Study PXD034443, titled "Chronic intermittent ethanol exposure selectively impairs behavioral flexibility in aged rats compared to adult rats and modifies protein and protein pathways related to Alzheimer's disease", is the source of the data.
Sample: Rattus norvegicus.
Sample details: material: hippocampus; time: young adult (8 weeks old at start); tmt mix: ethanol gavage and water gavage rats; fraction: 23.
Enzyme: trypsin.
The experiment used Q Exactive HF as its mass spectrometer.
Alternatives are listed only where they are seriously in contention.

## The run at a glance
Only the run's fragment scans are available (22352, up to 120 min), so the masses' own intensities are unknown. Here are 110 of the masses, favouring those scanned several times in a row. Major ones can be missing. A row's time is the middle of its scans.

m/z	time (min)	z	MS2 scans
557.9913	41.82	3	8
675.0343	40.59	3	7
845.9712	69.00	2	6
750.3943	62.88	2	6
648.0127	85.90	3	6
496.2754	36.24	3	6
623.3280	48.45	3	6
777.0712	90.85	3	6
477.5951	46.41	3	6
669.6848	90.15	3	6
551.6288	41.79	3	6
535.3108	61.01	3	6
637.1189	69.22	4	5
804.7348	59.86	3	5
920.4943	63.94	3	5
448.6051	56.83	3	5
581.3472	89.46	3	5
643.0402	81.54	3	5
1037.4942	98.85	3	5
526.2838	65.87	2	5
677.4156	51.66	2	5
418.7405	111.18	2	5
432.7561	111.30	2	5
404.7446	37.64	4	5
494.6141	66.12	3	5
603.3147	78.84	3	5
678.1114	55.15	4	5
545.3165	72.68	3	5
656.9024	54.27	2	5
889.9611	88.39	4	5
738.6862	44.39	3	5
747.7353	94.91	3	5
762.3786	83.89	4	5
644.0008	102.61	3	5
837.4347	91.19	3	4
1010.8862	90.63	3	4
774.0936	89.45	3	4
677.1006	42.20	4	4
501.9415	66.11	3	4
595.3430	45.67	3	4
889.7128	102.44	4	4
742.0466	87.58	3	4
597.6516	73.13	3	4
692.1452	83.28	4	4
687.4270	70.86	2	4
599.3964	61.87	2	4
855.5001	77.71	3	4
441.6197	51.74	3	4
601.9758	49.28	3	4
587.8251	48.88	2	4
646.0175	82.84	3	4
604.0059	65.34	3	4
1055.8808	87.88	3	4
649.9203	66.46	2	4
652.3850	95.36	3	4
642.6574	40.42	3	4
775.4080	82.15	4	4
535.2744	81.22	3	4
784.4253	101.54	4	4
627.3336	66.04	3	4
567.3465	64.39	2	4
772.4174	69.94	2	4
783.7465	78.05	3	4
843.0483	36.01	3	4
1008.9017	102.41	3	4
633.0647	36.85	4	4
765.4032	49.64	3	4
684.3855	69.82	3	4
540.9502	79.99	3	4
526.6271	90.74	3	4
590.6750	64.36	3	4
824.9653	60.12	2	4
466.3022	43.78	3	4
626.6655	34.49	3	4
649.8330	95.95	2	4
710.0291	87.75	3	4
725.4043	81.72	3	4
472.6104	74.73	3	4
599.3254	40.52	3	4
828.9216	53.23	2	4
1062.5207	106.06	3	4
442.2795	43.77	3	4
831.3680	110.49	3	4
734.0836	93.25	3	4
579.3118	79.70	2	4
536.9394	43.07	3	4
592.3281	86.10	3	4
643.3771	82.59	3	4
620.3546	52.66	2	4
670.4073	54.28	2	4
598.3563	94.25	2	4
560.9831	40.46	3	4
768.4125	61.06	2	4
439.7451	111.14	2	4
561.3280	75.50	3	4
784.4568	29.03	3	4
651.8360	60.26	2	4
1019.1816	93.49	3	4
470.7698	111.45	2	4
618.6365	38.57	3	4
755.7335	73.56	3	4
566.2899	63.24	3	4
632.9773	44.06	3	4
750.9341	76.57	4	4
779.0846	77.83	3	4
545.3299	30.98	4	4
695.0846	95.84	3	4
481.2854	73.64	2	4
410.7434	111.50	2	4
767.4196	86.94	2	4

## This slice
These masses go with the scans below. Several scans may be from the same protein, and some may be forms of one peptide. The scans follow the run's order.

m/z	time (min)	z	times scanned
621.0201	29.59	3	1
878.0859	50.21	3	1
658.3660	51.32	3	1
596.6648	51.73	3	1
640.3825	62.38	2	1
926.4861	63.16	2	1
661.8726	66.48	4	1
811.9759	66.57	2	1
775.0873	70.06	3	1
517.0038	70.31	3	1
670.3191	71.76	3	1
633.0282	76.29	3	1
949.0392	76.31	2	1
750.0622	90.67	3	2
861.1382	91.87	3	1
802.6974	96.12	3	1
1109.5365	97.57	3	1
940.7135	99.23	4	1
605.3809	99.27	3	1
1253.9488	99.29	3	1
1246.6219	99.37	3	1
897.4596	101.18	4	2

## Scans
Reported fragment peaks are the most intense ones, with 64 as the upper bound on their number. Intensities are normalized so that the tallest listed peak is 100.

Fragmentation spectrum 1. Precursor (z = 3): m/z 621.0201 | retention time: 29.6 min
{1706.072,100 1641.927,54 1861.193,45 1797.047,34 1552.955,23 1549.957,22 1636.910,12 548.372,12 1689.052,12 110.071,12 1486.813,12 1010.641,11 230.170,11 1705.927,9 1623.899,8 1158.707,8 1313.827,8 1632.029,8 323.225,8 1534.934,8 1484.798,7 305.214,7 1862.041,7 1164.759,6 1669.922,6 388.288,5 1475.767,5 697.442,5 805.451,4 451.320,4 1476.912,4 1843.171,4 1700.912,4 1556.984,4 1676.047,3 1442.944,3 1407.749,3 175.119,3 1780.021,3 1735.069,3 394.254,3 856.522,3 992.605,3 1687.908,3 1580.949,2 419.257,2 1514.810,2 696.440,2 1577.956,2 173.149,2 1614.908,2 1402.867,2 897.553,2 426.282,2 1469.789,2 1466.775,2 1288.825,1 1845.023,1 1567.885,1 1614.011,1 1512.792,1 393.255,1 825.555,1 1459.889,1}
Hits: no reliable match

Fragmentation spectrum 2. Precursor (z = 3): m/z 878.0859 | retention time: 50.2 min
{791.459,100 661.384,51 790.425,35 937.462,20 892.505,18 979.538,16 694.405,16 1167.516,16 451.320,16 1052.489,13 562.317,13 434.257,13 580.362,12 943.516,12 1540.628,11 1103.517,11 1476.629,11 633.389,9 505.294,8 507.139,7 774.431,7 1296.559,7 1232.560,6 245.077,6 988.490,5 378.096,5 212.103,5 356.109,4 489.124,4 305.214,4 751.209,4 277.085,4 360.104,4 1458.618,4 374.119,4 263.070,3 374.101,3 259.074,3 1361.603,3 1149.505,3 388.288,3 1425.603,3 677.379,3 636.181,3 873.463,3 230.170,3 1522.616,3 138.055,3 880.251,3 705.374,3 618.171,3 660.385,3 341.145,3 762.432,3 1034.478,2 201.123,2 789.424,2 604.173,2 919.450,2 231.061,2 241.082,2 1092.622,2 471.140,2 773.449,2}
Hits: {"(+304.21)-EAGVEM(+15.99)DDEEDLSTPNEK(+304.21)": "confident"}
Peak assignments:
201.123	int LS
212.103	int PN
231.061	int DD
245.077	int DE
259.074	int EM(+15.99)-H2O
263.070	int M(+15.99)D
277.085	int EM(+15.99)
305.214	cleaved tag
341.145	int PNE
356.109	int DEE-H2O
360.104	int DDE
374.119	int DEE
378.096	int M(+15.99)DD
434.257	b1
451.320	y1
505.294	b2
507.139	int EM(+15.99)DD
562.317	b3
580.362	y2
633.389	a4
661.384	b4
677.379	y3-NH3
694.405	y3
762.432	a5
773.449	y4-H2O
774.431	y4-NH3
790.425	b5
791.459	y4
873.463	b6-CH4SO
892.505	y5
919.450	b6-H2O
937.462	b6
979.538	y6
988.490	b7-CH4SO
1034.478	b7-H2O
1052.489	b7
1092.622	y7
1103.517	b8-CH4SO
1149.505	b8-H2O
1167.516	b8
1232.560	b9-CH4SO
1296.559	b9
1361.603	b10-CH4SO
1425.603	b10
1476.629	b11-CH4SO
1522.616	b11-H2O
1540.628	b11

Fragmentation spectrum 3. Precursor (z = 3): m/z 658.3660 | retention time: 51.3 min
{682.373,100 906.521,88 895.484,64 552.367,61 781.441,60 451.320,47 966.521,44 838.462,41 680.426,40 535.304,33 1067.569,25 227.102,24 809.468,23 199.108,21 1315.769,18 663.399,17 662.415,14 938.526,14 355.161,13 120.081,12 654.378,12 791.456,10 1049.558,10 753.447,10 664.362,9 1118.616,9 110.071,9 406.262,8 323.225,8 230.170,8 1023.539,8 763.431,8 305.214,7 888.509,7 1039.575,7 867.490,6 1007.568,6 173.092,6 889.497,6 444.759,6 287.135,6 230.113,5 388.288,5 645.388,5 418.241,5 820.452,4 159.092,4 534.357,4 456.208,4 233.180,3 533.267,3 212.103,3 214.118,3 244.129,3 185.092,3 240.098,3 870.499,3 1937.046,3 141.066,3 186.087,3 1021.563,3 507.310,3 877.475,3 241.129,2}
Hits: {"(+304.21)-TEFVGGATPEQTK(+304.21)": "confident"}
Peak assignments:
120.081	F immonium
173.092	int AT
186.087	int GGA
199.108	int TP
212.103	int QT-H2O
214.118	int VGG
227.102	int PE
230.113	int QT
287.135	int GGAT
305.214	cleaved tag
355.161	int PEQ
406.262	b1
444.759	y5-H2O²⁺
451.320	y1
456.208	int TPEQ
507.310	a2
534.357	y2-H2O
535.304	b2
552.367	y2
654.378	a3
662.415	y3-H2O
663.399	y3-NH3
664.362	b3-H2O
680.426	y3
682.373	b3
753.447	a4
763.431	b4-H2O
781.441	b4
791.456	y4-H2O
809.468	y4
820.452	b5-H2O
838.462	b5
867.490	a6
877.475	b6-H2O
888.509	y5-H2O
889.497	y5-NH3
895.484	b6
906.521	y5
938.526	a7
966.521	b7
1007.568	y6
1039.575	a8
1049.558	b8-H2O
1067.569	b8

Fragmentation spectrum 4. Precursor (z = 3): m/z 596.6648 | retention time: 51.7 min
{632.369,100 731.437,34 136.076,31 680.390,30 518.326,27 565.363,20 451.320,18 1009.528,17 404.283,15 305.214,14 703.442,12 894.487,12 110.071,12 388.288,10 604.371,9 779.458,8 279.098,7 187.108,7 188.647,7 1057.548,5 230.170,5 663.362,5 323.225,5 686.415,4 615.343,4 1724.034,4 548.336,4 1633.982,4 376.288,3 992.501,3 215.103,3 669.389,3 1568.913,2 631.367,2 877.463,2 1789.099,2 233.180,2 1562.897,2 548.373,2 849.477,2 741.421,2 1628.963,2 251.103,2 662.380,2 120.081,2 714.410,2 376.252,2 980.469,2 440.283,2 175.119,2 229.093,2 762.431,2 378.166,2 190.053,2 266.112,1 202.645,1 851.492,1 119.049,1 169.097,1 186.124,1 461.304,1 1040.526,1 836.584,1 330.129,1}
Hits: {"(+304.21)-VNNVYDVDNK(+304.21)": "confident"}
Peak assignments:
136.076	Y immonium
187.108	int DV-CO
215.103	int DV
229.093	int NN
251.103	int YD-CO
279.098	int YD
305.214	cleaved tag
330.129	int DVD
376.288	a1
378.166	int VYD
404.283	b1
451.320	y1
518.326	b2
548.336	y2-NH3
565.363	y2
604.371	a3
615.343	b3-NH3
632.369	b3
662.380	y3-H2O
663.362	y3-NH3
680.390	y3
703.442	a4
714.410	b4-NH3
731.437	b4
762.431	y4-NH3
779.458	y4
894.487	prec²⁺
992.501	b6-NH3
1009.528	b6
1040.526	y6-NH3
1057.548	y6

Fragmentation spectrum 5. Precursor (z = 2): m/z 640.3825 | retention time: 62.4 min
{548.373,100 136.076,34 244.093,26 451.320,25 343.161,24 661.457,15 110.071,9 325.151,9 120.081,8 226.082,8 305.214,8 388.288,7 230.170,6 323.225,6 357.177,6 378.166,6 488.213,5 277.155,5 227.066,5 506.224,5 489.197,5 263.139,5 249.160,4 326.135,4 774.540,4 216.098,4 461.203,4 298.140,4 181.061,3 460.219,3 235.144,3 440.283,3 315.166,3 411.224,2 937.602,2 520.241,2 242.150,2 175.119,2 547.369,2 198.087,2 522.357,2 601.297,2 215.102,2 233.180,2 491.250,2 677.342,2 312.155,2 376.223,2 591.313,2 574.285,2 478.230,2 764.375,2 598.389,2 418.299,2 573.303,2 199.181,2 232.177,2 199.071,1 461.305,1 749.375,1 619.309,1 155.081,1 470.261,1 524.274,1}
Hits: {"QDVYLLPK(+304.21)": "confident"}
Peak assignments:
136.076	Y immonium
215.102	int DV
216.098	a2
226.082	b2-H2O
227.066	b2-NH3
235.144	int VY-CO
244.093	b2
249.160	int YL-CO
263.139	int VY
277.155	int YL
305.214	cleaved tag
315.166	a3
325.151	b3-H2O
326.135	b3-NH3
343.161	b3
376.223	int VYL
378.166	int DVY
451.320	y1
478.230	a4
488.213	b4-H2O
489.197	b4-NH3
491.250	int DVYL
506.224	b4
548.373	y2
591.313	a5
601.297	b5-H2O
619.309	b5
661.457	y3
774.540	y4
937.602	y5

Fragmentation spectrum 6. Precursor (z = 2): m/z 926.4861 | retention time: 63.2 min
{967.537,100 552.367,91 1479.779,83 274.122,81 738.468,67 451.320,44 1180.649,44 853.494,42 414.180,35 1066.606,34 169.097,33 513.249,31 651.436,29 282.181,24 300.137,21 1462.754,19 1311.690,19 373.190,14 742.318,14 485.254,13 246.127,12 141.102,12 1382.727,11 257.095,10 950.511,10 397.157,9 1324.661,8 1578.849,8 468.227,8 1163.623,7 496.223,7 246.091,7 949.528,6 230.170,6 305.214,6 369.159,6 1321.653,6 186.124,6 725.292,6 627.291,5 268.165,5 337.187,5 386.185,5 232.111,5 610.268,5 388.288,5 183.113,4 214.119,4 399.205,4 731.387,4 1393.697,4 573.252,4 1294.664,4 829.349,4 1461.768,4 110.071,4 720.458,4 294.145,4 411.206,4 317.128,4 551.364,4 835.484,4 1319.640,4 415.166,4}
Hits: {"LC(+57.02)VPAMNVNDSVTK(+304.21)": "confident"}
Peak assignments:
141.102	int PA-CO
169.097	int PA
186.124	int NV-CO
214.119	int NV
246.091	int MN
246.127	a2
268.165	int VPA
274.122	b2
300.137	int PAM
305.214	cleaved tag
317.128	int AMN
373.190	b3
399.205	int VPAM
414.180	int PAMN
451.320	y1
513.249	int PAMNV
552.367	y2
627.291	int PAMNVN
651.436	y3
720.458	y4-H2O
731.387	y11-H2O²⁺
738.468	y4
835.484	y5-H2O
853.494	y5
949.528	y6-H2O
950.511	y6-NH3
967.537	y6
1066.606	y7
1163.623	y8-NH3
1180.649	y8
1294.664	y9-NH3
1311.690	y9
1382.727	y10
1461.768	y11-H2O
1462.754	y11-NH3
1479.779	y11
1578.849	y12

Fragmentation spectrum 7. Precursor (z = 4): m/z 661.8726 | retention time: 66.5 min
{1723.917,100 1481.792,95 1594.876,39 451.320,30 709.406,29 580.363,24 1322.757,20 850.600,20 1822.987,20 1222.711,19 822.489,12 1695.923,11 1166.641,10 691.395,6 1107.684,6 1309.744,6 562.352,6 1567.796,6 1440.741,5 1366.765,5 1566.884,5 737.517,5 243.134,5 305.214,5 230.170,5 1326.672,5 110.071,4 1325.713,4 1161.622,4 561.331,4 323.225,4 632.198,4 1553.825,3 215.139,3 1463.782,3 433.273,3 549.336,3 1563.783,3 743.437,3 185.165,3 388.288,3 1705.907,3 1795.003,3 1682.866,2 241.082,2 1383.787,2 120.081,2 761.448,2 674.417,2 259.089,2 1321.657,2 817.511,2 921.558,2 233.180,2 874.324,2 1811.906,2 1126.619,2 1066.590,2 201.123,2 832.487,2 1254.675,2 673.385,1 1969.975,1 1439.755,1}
Hits: {"(+304.21)-K(+304.21)LPC(+57.02)DSGDLEVIEEK(+304.21)": "confident"}
Peak assignments:
215.139	int LE-CO
243.134	int LE
305.214	cleaved tag
451.320	y1
562.352	y2-H2O
580.363	y2
632.198	int PC(+57.02)DSGD
691.395	y3-H2O
709.406	y3
737.517	b1
822.489	y4
850.600	b2
921.558	y5
1107.684	b4
1222.711	b5
1309.744	b6
1366.765	b7
1463.782	b8-H2O
1481.792	b8
1566.884	a9
1594.876	b9
1695.923	a10
1705.907	b10-H2O
1723.917	b10
1795.003	a11
1822.987	b11

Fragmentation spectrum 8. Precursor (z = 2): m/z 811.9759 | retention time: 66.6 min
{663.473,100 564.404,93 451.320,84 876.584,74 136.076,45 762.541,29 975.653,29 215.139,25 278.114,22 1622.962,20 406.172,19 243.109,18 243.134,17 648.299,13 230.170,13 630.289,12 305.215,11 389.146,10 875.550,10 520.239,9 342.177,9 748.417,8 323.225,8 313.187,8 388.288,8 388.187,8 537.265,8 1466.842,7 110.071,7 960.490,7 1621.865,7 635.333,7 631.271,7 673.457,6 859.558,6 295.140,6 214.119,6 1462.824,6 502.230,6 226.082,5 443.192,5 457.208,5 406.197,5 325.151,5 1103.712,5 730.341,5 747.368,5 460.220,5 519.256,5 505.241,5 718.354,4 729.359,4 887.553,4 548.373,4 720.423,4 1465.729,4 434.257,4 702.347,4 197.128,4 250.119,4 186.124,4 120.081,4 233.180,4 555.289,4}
Hits: {"EIYNQVNVVLK(+304.21)": "confident"}
Peak assignments:
136.076	Y immonium
186.124	int VN-CO
214.119	int VN
215.139	a2
243.109	int NQ
243.134	b2
250.119	int YN-CO
278.114	int YN
305.215	cleaved tag
313.187	int VNV
342.177	int NQV
388.187	b3-H2O
406.172	int YNQ
406.197	b3
451.320	y1
502.230	b4-H2O
505.241	int YNQV
519.256	int IYNQ
520.239	b4
564.404	y2
630.289	b5-H2O
631.271	b5-NH3
648.299	b5
663.473	y3
729.359	b6-H2O
730.341	b6-NH3
747.368	b6
762.541	y4
859.558	y5-NH3
876.584	y5
975.653	y6
1103.712	y7

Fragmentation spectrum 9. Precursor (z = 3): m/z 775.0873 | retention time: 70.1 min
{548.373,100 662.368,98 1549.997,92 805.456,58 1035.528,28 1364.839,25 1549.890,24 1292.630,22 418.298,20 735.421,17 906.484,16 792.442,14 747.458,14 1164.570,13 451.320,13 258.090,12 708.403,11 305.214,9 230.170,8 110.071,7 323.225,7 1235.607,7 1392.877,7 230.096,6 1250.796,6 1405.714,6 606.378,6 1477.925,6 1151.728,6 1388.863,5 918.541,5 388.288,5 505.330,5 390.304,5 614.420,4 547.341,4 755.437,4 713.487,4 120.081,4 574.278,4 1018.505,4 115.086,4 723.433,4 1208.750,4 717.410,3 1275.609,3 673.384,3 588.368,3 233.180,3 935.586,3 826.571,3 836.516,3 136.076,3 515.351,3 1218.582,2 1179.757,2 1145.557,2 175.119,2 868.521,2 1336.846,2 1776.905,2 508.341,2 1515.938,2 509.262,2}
Hits: {"(+304.21)-ISTEGNEEAGLLPC(+57.02)PK(+304.21)": "confident"}
Peak assignments:
230.096	int PC(+57.02)-CO
258.090	int PC(+57.02)
305.214	cleaved tag
390.304	a1
418.298	b1
451.320	y1
505.330	b2
548.373	y2
588.368	b3-H2O
606.378	b3
708.403	y3
717.410	b4-H2O
735.421	b4
792.442	b5
805.456	y4
906.484	b6
918.541	y5
1018.505	b7-NH3
1035.528	b7
1164.570	b8
1218.582	b9-NH3
1235.607	b9
1275.609	b10-NH3
1292.630	b10
1405.714	b11

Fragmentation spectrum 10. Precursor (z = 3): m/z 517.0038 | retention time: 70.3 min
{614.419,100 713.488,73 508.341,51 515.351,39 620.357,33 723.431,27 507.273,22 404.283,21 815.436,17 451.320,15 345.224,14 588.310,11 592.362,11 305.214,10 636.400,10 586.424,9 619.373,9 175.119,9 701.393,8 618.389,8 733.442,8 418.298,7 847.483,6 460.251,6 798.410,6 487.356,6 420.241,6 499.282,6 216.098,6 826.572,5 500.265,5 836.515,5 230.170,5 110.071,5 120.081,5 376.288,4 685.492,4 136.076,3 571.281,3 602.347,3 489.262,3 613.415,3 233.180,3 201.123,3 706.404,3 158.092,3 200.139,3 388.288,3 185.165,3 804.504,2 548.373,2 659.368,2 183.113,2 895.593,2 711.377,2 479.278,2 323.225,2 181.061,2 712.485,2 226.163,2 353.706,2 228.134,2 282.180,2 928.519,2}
Hits: {"(+304.21)-PLVVISQGK(+304.21)": "confident"}
Peak assignments:
183.113	int IS-H2O
201.123	int IS
216.098	int SQ
226.163	y1²⁺
305.214	cleaved tag
353.706	y4-NH3²⁺
451.320	y1
487.356	a2
508.341	y2
515.351	b2
586.424	a3
614.419	b3
618.389	y3-H2O
619.373	y3-NH3
636.400	y3
685.492	a4
706.404	y4-NH3
713.488	b4
723.431	y4
826.572	b5
836.515	y5
895.593	b6-H2O

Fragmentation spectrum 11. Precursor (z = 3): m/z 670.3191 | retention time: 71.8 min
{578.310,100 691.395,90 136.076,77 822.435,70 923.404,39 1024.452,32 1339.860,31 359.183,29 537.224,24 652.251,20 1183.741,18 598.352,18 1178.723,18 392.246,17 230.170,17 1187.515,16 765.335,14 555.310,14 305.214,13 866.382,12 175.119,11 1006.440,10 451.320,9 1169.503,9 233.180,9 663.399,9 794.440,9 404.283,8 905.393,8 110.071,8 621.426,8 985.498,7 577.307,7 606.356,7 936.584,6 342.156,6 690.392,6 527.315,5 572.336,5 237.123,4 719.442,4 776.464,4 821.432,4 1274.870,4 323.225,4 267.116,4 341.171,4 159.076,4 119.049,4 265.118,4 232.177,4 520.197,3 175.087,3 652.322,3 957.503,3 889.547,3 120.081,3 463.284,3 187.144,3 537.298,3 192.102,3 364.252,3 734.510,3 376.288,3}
Hits: {"(+304.21)-GTDIMYTGTLDC(+57.02)W(+15.99)R": "fairly confident"}
Peak assignments:
136.076	Y immonium
159.076	int TG
175.119	y1
237.123	int YT-CO
265.118	int YT
305.214	cleaved tag
359.183	y2-H2O
463.284	b2
520.197	y3-NH3
537.224	y3
578.310	b3
652.251	y4
663.399	a4
691.395	b4
765.335	y5
794.440	a5
822.435	b5
866.382	y6
905.393	y7-H2O
923.404	y7
957.503	a6
985.498	b6
1006.440	y8-H2O
1024.452	y8
1169.503	y9-H2O
1187.515	y9

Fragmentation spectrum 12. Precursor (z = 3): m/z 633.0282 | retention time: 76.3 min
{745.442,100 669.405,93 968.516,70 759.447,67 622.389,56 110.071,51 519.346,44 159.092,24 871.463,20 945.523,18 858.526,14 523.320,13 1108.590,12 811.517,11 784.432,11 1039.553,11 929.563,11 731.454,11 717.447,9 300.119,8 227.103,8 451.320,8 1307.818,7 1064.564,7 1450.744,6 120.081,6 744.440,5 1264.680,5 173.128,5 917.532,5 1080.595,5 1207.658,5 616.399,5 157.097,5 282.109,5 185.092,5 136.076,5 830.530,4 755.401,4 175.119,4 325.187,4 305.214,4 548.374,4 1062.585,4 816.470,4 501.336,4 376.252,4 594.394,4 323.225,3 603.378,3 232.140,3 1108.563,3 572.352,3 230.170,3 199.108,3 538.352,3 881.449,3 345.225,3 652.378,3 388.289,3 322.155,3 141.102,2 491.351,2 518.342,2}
Hits: {"(+304.21)-TLPEIAPSDPVQIGR": "confident"}
Peak assignments:
157.097	int PS-CO
175.119	y1
185.092	int PS
199.108	int PE-CO
227.103	int PE
232.140	y2
282.109	int PSD-H2O
300.119	int PSD
305.214	cleaved tag
325.187	int PVQ
345.225	y3
491.351	a2
501.336	b2-H2O
519.346	b2
572.352	y5
616.399	b3
652.378	y6-NH3
669.405	y6
717.447	a4
745.442	b4
784.432	y7
830.530	a5
858.526	b5
871.463	y8
929.563	b6
968.516	y9
1039.553	y10

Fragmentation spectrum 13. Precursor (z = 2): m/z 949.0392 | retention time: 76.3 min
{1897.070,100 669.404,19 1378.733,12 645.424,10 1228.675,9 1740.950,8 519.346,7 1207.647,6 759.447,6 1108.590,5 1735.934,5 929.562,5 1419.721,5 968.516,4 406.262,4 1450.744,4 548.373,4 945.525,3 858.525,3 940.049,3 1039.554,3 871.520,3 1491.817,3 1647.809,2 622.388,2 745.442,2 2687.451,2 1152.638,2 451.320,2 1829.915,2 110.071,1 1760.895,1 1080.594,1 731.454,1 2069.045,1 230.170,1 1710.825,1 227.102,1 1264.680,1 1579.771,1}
The same neutral mass as scan 12, in a different charge state and at about the same time. Recurring here: scan 12's b2, b4, b5, b6, y6, y9 and y10.
Hits: {"(+304.21)-TLPEIAPSDPVQIGR": "fairly confident"}
Peak assignments:
406.262	b1
519.346	b2
669.404	y6
745.442	b4
858.525	b5
929.562	b6
968.516	y9
1039.554	y10
1152.638	y11
1228.675	b9
1378.733	y13
1491.817	y14
1897.070	prec

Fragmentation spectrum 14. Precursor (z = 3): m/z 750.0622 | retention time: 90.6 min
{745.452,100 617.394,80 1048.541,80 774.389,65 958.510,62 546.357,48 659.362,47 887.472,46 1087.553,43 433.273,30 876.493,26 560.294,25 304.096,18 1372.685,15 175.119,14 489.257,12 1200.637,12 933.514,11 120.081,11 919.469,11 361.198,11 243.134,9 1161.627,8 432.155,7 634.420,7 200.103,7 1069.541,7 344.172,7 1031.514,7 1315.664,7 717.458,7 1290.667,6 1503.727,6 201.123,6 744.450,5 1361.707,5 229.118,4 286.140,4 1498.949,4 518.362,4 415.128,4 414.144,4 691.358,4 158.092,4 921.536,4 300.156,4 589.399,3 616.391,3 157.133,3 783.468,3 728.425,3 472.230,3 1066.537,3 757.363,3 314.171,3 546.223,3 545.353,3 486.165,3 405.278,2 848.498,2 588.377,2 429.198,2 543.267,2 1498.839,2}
Hits: {"(+304.21)-QLAQMGDLEAIDVAQWR": "confident"}
Peak assignments:
158.092	y1-NH3
175.119	y1
200.103	int AQ
201.123	int DL-CO
229.118	int DL
243.134	int LE
286.140	int GDL
300.156	int AID
304.096	int MGD
314.171	int LEA
344.172	y2-NH3
361.198	y2
405.278	a1
429.198	int DLEA
432.155	int QMGD
433.273	b1
472.230	y3-NH3
489.257	y3
518.362	a2
543.267	y4-NH3
546.357	b2
560.294	y4
589.399	a3
617.394	b3
659.362	y5
717.458	a4
728.425	b4-NH3
745.452	b4
757.363	y6-NH3
774.389	y6
848.498	a5
876.493	b5
887.472	y7
933.514	b6
958.510	y8
1031.514	b7-NH3
1048.541	b7
1069.541	y9-H2O
1087.553	y9
1161.627	b8
1200.637	y10
1290.667	b9
1315.664	y11
1361.707	b10
1372.685	y12
1503.727	y13

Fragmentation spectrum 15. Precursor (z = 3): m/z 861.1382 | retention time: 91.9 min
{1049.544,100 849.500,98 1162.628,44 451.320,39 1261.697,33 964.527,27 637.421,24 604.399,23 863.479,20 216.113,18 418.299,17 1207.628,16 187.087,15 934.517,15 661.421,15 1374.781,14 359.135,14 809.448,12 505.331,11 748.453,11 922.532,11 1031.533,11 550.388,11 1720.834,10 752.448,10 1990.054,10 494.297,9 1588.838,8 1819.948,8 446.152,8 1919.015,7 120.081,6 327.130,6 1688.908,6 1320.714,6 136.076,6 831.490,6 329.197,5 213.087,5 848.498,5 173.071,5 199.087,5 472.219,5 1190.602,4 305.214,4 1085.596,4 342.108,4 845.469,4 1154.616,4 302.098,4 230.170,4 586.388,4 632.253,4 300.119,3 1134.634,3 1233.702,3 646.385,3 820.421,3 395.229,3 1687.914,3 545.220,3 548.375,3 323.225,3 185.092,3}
Hits: no confident match

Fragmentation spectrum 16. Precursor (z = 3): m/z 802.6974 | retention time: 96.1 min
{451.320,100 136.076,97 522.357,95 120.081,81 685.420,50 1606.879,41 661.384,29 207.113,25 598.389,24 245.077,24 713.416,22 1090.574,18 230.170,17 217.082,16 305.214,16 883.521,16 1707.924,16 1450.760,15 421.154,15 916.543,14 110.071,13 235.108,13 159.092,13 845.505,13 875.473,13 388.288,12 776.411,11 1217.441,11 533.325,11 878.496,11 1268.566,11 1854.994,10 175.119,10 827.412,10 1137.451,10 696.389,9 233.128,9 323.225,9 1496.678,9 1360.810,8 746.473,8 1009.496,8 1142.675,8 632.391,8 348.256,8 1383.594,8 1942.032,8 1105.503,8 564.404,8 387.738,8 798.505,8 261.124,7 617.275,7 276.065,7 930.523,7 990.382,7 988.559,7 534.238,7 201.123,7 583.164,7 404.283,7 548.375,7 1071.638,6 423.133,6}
Hits: {"DEFPYC(+57.02)LTC(+57.02)FC(+57.02)DLYAK(+304.21)": "fairly confident"}
Peak assignments:
120.081	F immonium
136.076	Y immonium
207.113	int YA-CO
217.082	a2
233.128	int PY-CO
235.108	int YA
245.077	b2
261.124	int PY
276.065	int C(+57.02)D
305.214	cleaved tag
421.154	int PYC(+57.02)
423.133	int FC(+57.02)D
451.320	y1
522.357	y2
534.238	int PYC(+57.02)L
583.164	int C(+57.02)FC(+57.02)D
685.420	y3
798.505	y4

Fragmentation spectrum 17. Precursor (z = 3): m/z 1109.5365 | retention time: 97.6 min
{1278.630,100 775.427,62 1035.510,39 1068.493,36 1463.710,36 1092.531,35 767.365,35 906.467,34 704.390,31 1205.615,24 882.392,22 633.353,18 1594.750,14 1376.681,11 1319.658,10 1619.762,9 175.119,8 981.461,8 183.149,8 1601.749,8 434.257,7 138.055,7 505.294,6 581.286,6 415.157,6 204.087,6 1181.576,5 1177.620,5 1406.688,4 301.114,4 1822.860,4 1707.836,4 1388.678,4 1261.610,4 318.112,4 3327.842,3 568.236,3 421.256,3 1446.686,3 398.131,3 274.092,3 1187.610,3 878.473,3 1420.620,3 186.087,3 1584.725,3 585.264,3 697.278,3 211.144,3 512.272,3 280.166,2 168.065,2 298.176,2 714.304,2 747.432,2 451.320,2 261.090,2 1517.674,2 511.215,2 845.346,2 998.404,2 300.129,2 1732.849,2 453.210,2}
Hits: {"(+304.21)-EAQAAMEGLNGQDLMGQPISVDWC(+57.02)FVR": "confident"}
Peak assignments:
175.119	y1
183.149	int PI-CO
186.087	int GQ
211.144	int PI
261.090	int ME
280.166	int PIS-H2O
298.176	int PIS
300.129	int NGQ
301.114	int GQD
318.112	int MEG
415.157	int NGQD
421.256	y3
434.257	b1
505.294	b2
512.272	int PISVD
581.286	y4
633.353	b3
704.390	b4
747.432	a5
767.365	y5
775.427	b5
878.473	a6
882.392	y6
906.467	b6
981.461	y7
1035.510	b7
1068.493	y8
1092.531	b8
1177.620	a9
1181.576	y9
1187.610	b9-H2O
1205.615	b9
1261.610	y10-NH3
1278.630	y10
1319.658	b10
1376.681	b11
1388.678	y11-H2O
1406.688	y11
1446.686	y12-NH3
1463.710	y12
1594.750	y13
1601.749	b13-H2O
1619.762	b13
1707.836	y14
1732.849	b14
1822.860	y15

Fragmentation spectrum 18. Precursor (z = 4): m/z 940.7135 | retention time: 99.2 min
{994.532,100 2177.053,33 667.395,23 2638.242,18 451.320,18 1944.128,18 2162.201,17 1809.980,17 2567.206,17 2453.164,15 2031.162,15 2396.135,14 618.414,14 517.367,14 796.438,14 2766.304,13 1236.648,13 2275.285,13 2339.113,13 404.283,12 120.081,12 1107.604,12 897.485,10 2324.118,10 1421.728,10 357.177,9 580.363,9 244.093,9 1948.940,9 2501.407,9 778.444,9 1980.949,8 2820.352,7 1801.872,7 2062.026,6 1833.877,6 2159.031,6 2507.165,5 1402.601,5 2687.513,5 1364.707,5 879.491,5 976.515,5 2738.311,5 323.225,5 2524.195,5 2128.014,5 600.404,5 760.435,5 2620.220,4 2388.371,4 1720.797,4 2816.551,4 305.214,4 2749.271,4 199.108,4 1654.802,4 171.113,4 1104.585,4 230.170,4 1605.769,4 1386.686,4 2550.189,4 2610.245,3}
Hits: {"(+304.21)-VLTC(+57.02)TDLEQGPNFFLDFENAQPTESEK(+304.21) + a sodium ion in place of a proton (+21.982 Da) (site open)": "fairly confident"}
Peak assignments:
120.081	F immonium
171.113	int PT-CO
199.108	int PT
244.093	int EN
305.214	cleaved tag
404.283	b1
451.320	y1
517.367	b2
580.363	y2
600.404	b3-H2O
618.414	b3
667.395	y3
760.435	b4-H2O
778.444	b4
796.438	y4
879.491	b5
897.485	y5
976.515	b6-H2O
1104.585	y7-H2O
1107.604	b7
1236.648	b8
1364.707	b9
1421.728	b10
1720.797	y12
1833.877	y13
1980.949	y14
2128.014	y15
2159.031	b16-H2O
2177.053	b16
2324.118	b17
2339.113	y17
2396.135	y18
2453.164	b18
2507.165	y19-NH3
2524.195	y19
2550.189	b19-NH3
2567.206	b19
2610.245	a20
2620.220	b20-H2O
2638.242	b20
2738.311	a21
2749.271	b21-NH3
2766.304	b21

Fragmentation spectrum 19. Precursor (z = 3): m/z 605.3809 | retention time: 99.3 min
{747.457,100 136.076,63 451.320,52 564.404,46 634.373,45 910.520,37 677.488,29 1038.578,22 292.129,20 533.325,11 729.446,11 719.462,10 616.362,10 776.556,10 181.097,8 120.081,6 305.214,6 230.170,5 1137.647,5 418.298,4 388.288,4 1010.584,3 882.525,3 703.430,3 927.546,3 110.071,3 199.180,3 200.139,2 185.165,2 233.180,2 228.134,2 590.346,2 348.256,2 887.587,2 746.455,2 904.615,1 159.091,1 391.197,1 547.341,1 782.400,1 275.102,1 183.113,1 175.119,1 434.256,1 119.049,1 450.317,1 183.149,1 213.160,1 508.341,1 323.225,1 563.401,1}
Hits: {"(+304.21)-LDTIYQVLLK(+304.21)": "confident"}
Peak assignments:
136.076	Y immonium
185.165	int VL-CO
200.139	int QV-CO
213.160	int VL
228.134	int QV
292.129	int YQ
305.214	cleaved tag
391.197	int YQV
418.298	b1
451.320	y1
533.325	b2
564.404	y2
616.362	b3-H2O
634.373	b3
677.488	y3
719.462	a4
729.446	b4-H2O
747.457	b4
776.556	y4
882.525	a5
887.587	y5-NH3
904.615	y5
910.520	b5
1010.584	a6
1038.578	b6
1137.647	b7

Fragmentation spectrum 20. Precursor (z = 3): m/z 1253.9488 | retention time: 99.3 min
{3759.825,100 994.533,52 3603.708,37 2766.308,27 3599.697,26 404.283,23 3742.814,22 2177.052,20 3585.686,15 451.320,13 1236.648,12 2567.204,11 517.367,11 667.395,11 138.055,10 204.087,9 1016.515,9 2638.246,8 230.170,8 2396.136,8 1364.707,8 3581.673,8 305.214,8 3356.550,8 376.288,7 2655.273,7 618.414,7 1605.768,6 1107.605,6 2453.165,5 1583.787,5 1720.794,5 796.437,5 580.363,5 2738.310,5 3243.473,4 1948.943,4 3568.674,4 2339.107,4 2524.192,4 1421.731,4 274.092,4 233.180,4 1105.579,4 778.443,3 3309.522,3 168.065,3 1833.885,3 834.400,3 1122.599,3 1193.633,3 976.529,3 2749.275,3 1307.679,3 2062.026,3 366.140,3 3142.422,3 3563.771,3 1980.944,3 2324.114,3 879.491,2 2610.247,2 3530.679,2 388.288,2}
The same neutral mass as scan 18, in a different charge state and at about the same time. Shared peaks include that scan's y3, y4, y12, y13, y14, y17, y18 and y19.
Hits: {"(+304.21)-VLTC(+57.02)TDLEQGPNFFLDFENAQPTESEK(+304.21) plus a sodium ion in place of a proton (+21.982 Da), site not determined": "fairly confident"}
Peak assignments:
305.214	cleaved tag
376.288	a1
404.283	b1
451.320	y1
517.367	b2
580.363	y2
618.414	b3
667.395	y3
778.443	b4
796.437	y4
879.491	b5
976.529	y6-H2O
1105.579	y7-NH3
1107.605	b7
1122.599	y7
1193.633	y8
1236.648	b8
1307.679	y9
1364.707	b9
1421.731	b10
1583.787	y11
1720.794	y12
1833.885	y13
1980.944	y14
2177.052	b16
2324.114	b17
2339.107	y17
2396.136	y18
2453.165	b18
2524.192	y19
2567.204	b19
2610.247	a20
2638.246	b20
2738.310	a21
2749.275	b21-NH3
2766.308	b21
3142.422	y24
3243.473	y25
3309.522	b26
3356.550	y26
3759.825	prec

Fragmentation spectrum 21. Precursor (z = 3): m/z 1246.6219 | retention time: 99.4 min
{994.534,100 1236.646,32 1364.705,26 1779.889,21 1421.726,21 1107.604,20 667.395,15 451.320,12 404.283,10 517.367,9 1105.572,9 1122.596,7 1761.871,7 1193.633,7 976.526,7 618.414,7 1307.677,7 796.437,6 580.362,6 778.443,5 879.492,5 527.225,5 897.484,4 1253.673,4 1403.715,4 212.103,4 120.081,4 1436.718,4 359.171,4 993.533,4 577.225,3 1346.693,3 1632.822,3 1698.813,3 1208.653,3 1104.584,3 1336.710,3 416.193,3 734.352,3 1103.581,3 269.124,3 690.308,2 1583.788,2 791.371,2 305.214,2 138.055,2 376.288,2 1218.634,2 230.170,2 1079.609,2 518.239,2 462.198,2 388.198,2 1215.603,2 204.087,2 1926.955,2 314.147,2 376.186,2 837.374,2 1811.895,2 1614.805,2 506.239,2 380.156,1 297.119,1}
Against scan 20, the neutral mass is about 21.98 Da lighter. Shared peaks include that scan's y1, y2, y3, y4, y7, y8, y9 and y11. Moved by the same mass: that scan's y12 to 1698.813, y13 to 1811.895.
Hits: {"(+304.21)-VLTC(+57.02)TDLEQGPNFFLDFENAQPTESEK(+304.21)": "confident"}
Peak assignments:
120.081	F immonium
212.103	int PN
269.124	int GPN
305.214	cleaved tag
314.147	int NAQ
359.171	int PNF
376.186	int FLD
376.288	a1
404.283	b1
416.193	int GPNF
451.320	y1
462.198	int FENA
506.239	int PNFF
517.367	b2
580.362	y2
618.414	b3
667.395	y3
734.352	int PNFFLD
778.443	b4
796.437	y4
879.492	b5
897.484	y5
1079.609	a7
1104.584	y7-H2O
1105.572	y7-NH3
1107.604	b7
1122.596	y7
1193.633	y8
1208.653	a8
1218.634	b8-H2O
1236.646	b8
1307.677	y9
1336.710	a9
1346.693	b9-H2O
1364.705	b9
1403.715	b10-H2O
1421.726	b10
1436.718	y10
1583.788	y11
1614.805	b12-H2O
1632.822	b12
1698.813	y12
1761.871	b13-H2O
1779.889	b13
1811.895	y13
1926.955	b14

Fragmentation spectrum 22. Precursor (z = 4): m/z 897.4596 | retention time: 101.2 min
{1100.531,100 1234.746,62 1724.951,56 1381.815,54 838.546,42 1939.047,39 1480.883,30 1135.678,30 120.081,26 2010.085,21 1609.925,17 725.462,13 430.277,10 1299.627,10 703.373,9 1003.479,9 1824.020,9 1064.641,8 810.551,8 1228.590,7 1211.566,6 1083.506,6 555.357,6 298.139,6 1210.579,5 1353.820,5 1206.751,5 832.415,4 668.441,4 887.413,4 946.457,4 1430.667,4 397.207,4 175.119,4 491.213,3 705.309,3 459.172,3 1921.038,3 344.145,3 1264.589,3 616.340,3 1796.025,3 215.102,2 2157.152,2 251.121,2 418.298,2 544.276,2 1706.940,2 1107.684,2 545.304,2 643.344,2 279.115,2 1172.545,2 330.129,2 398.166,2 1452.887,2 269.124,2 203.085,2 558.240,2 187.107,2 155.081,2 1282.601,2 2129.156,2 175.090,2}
Hits: {"(+304.21)-LHLGIPEAVFVEDVDAFMAQPGNESADAALR": "confident"}
Peak assignments:
120.081	F immonium
155.081	int PG
175.090	int MA-CO
175.119	y1
187.107	int DV-CO
203.085	int MA
215.102	int DV
251.121	int FM-CO
269.124	int PGN
279.115	int FM
298.139	int PEA
330.129	int DVD
344.145	int VED
397.207	int GIPE
398.166	int PGNE
418.298	b1
430.277	y4
459.172	int EDVD
491.213	int FVED
544.276	int PEAVF
545.304	y5
555.357	b2
616.340	y6
643.344	int PEAVFV
668.441	b3
703.373	y7
725.462	b4
810.551	a5
832.415	y8
838.546	b5
946.457	y9
1003.479	y10
1064.641	b7
1083.506	y11-NH3
1100.531	y11
1107.684	a8
1135.678	b8
1206.751	a9
1210.579	y12-H2O
1211.566	y12-NH3
1228.590	y12
1234.746	b9
1282.601	y13-NH3
1299.627	y13
1353.820	a10
1381.815	b10
1430.667	y14
1452.887	a11
1480.883	b11
1609.925	b12
1706.940	b13-H2O
1724.951	b13
1796.025	a14
1824.020	b14
1921.038	b15-H2O
1939.047	b15
2010.085	b16
2129.156	a17
2157.152	b17

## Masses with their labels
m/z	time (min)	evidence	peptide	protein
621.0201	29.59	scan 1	unknown	-
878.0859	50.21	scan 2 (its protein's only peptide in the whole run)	(+304.21)-EAGVEM(+15.99)DDEEDLSTPNEK(+304.21)	Dars1 (rests on one peptide)
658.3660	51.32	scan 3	(+304.21)-TEFVGGATPEQTK(+304.21)	Atg2b
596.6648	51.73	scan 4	(+304.21)-VNNVYDVDNK(+304.21)	Nemf
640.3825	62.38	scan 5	QDVYLLPK(+304.21)	Ahcyl1
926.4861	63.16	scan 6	LC(+57.02)VPAMNVNDSVTK(+304.21)	Ahcyl1
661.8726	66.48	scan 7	(+304.21)-K(+304.21)LPC(+57.02)DSGDLEVIEEK(+304.21)	Nemf
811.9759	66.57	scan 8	EIYNQVNVVLK(+304.21)	Cyrib
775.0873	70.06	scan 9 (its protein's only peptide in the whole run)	(+304.21)-ISTEGNEEAGLLPC(+57.02)PK(+304.21)	Cep97 (rests on one peptide)
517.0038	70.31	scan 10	(+304.21)-PLVVISQGK(+304.21)	Dpysl2 (or a close relative)
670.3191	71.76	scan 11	(+304.21)-GTDIMYTGTLDC(+57.02)W(+15.99)R	Slc25a5
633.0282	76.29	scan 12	(+304.21)-TLPEIAPSDPVQIGR	Atg2b
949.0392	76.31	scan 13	(+304.21)-TLPEIAPSDPVQIGR	Atg2b
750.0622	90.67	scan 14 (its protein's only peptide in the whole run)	(+304.21)-QLAQMGDLEAIDVAQWR	Adprh (rests on one peptide)
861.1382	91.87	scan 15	unknown	-
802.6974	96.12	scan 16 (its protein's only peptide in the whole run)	DEFPYC(+57.02)LTC(+57.02)FC(+57.02)DLYAK(+304.21)	Fhl2 (rests on one peptide)
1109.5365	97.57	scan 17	(+304.21)-EAQAAMEGLNGQDLMGQPISVDWC(+57.02)FVR	Rbm8a
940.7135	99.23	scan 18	(+304.21)-VLTC(+57.02)TDLEQGPNFFLDFENAQPTESEK(+304.21), carrying a sodium ion in place of a proton (+21.982 Da) at an undetermined site	Cyrib
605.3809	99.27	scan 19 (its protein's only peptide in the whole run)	(+304.21)-LDTIYQVLLK(+304.21)	Trim25 (rests on one peptide)
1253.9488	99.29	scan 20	(+304.21)-VLTC(+57.02)TDLEQGPNFFLDFENAQPTESEK(+304.21) with a sodium ion in place of a proton (+21.982 Da) (unlocalised)	Cyrib
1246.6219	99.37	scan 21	(+304.21)-VLTC(+57.02)TDLEQGPNFFLDFENAQPTESEK(+304.21)	Cyrib
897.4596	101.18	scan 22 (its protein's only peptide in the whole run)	(+304.21)-LHLGIPEAVFVEDVDAFMAQPGNESADAALR	Vbp1 (rests on one peptide)

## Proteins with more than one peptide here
- Scans 3, 12 and 13: 2 peptides of Autophagy related 2B (Atg2b, F1MAF8). These scans cover residues 273-287 and 790-802 of its 2076 residues.
- Scans 4 and 7: 2 peptides of Ribosome quality control complex subunit NEMF (Nemf, A0A8I6A2E1). These scans cover residues 26-35 and 818-832 of its 1065 residues.
- Scans 5 and 6: 2 peptides of S-adenosylhomocysteine hydrolase-like protein 1 (Ahcyl1, B5DFN2). These scans cover residues 224-237 and 432-439 of its 483 residues.
- Scans 8, 18, 20 and 21: 2 peptides of Fam49b protein (Cyrib, B2GUZ9). These scans cover residues 7-44 of its 324 residues.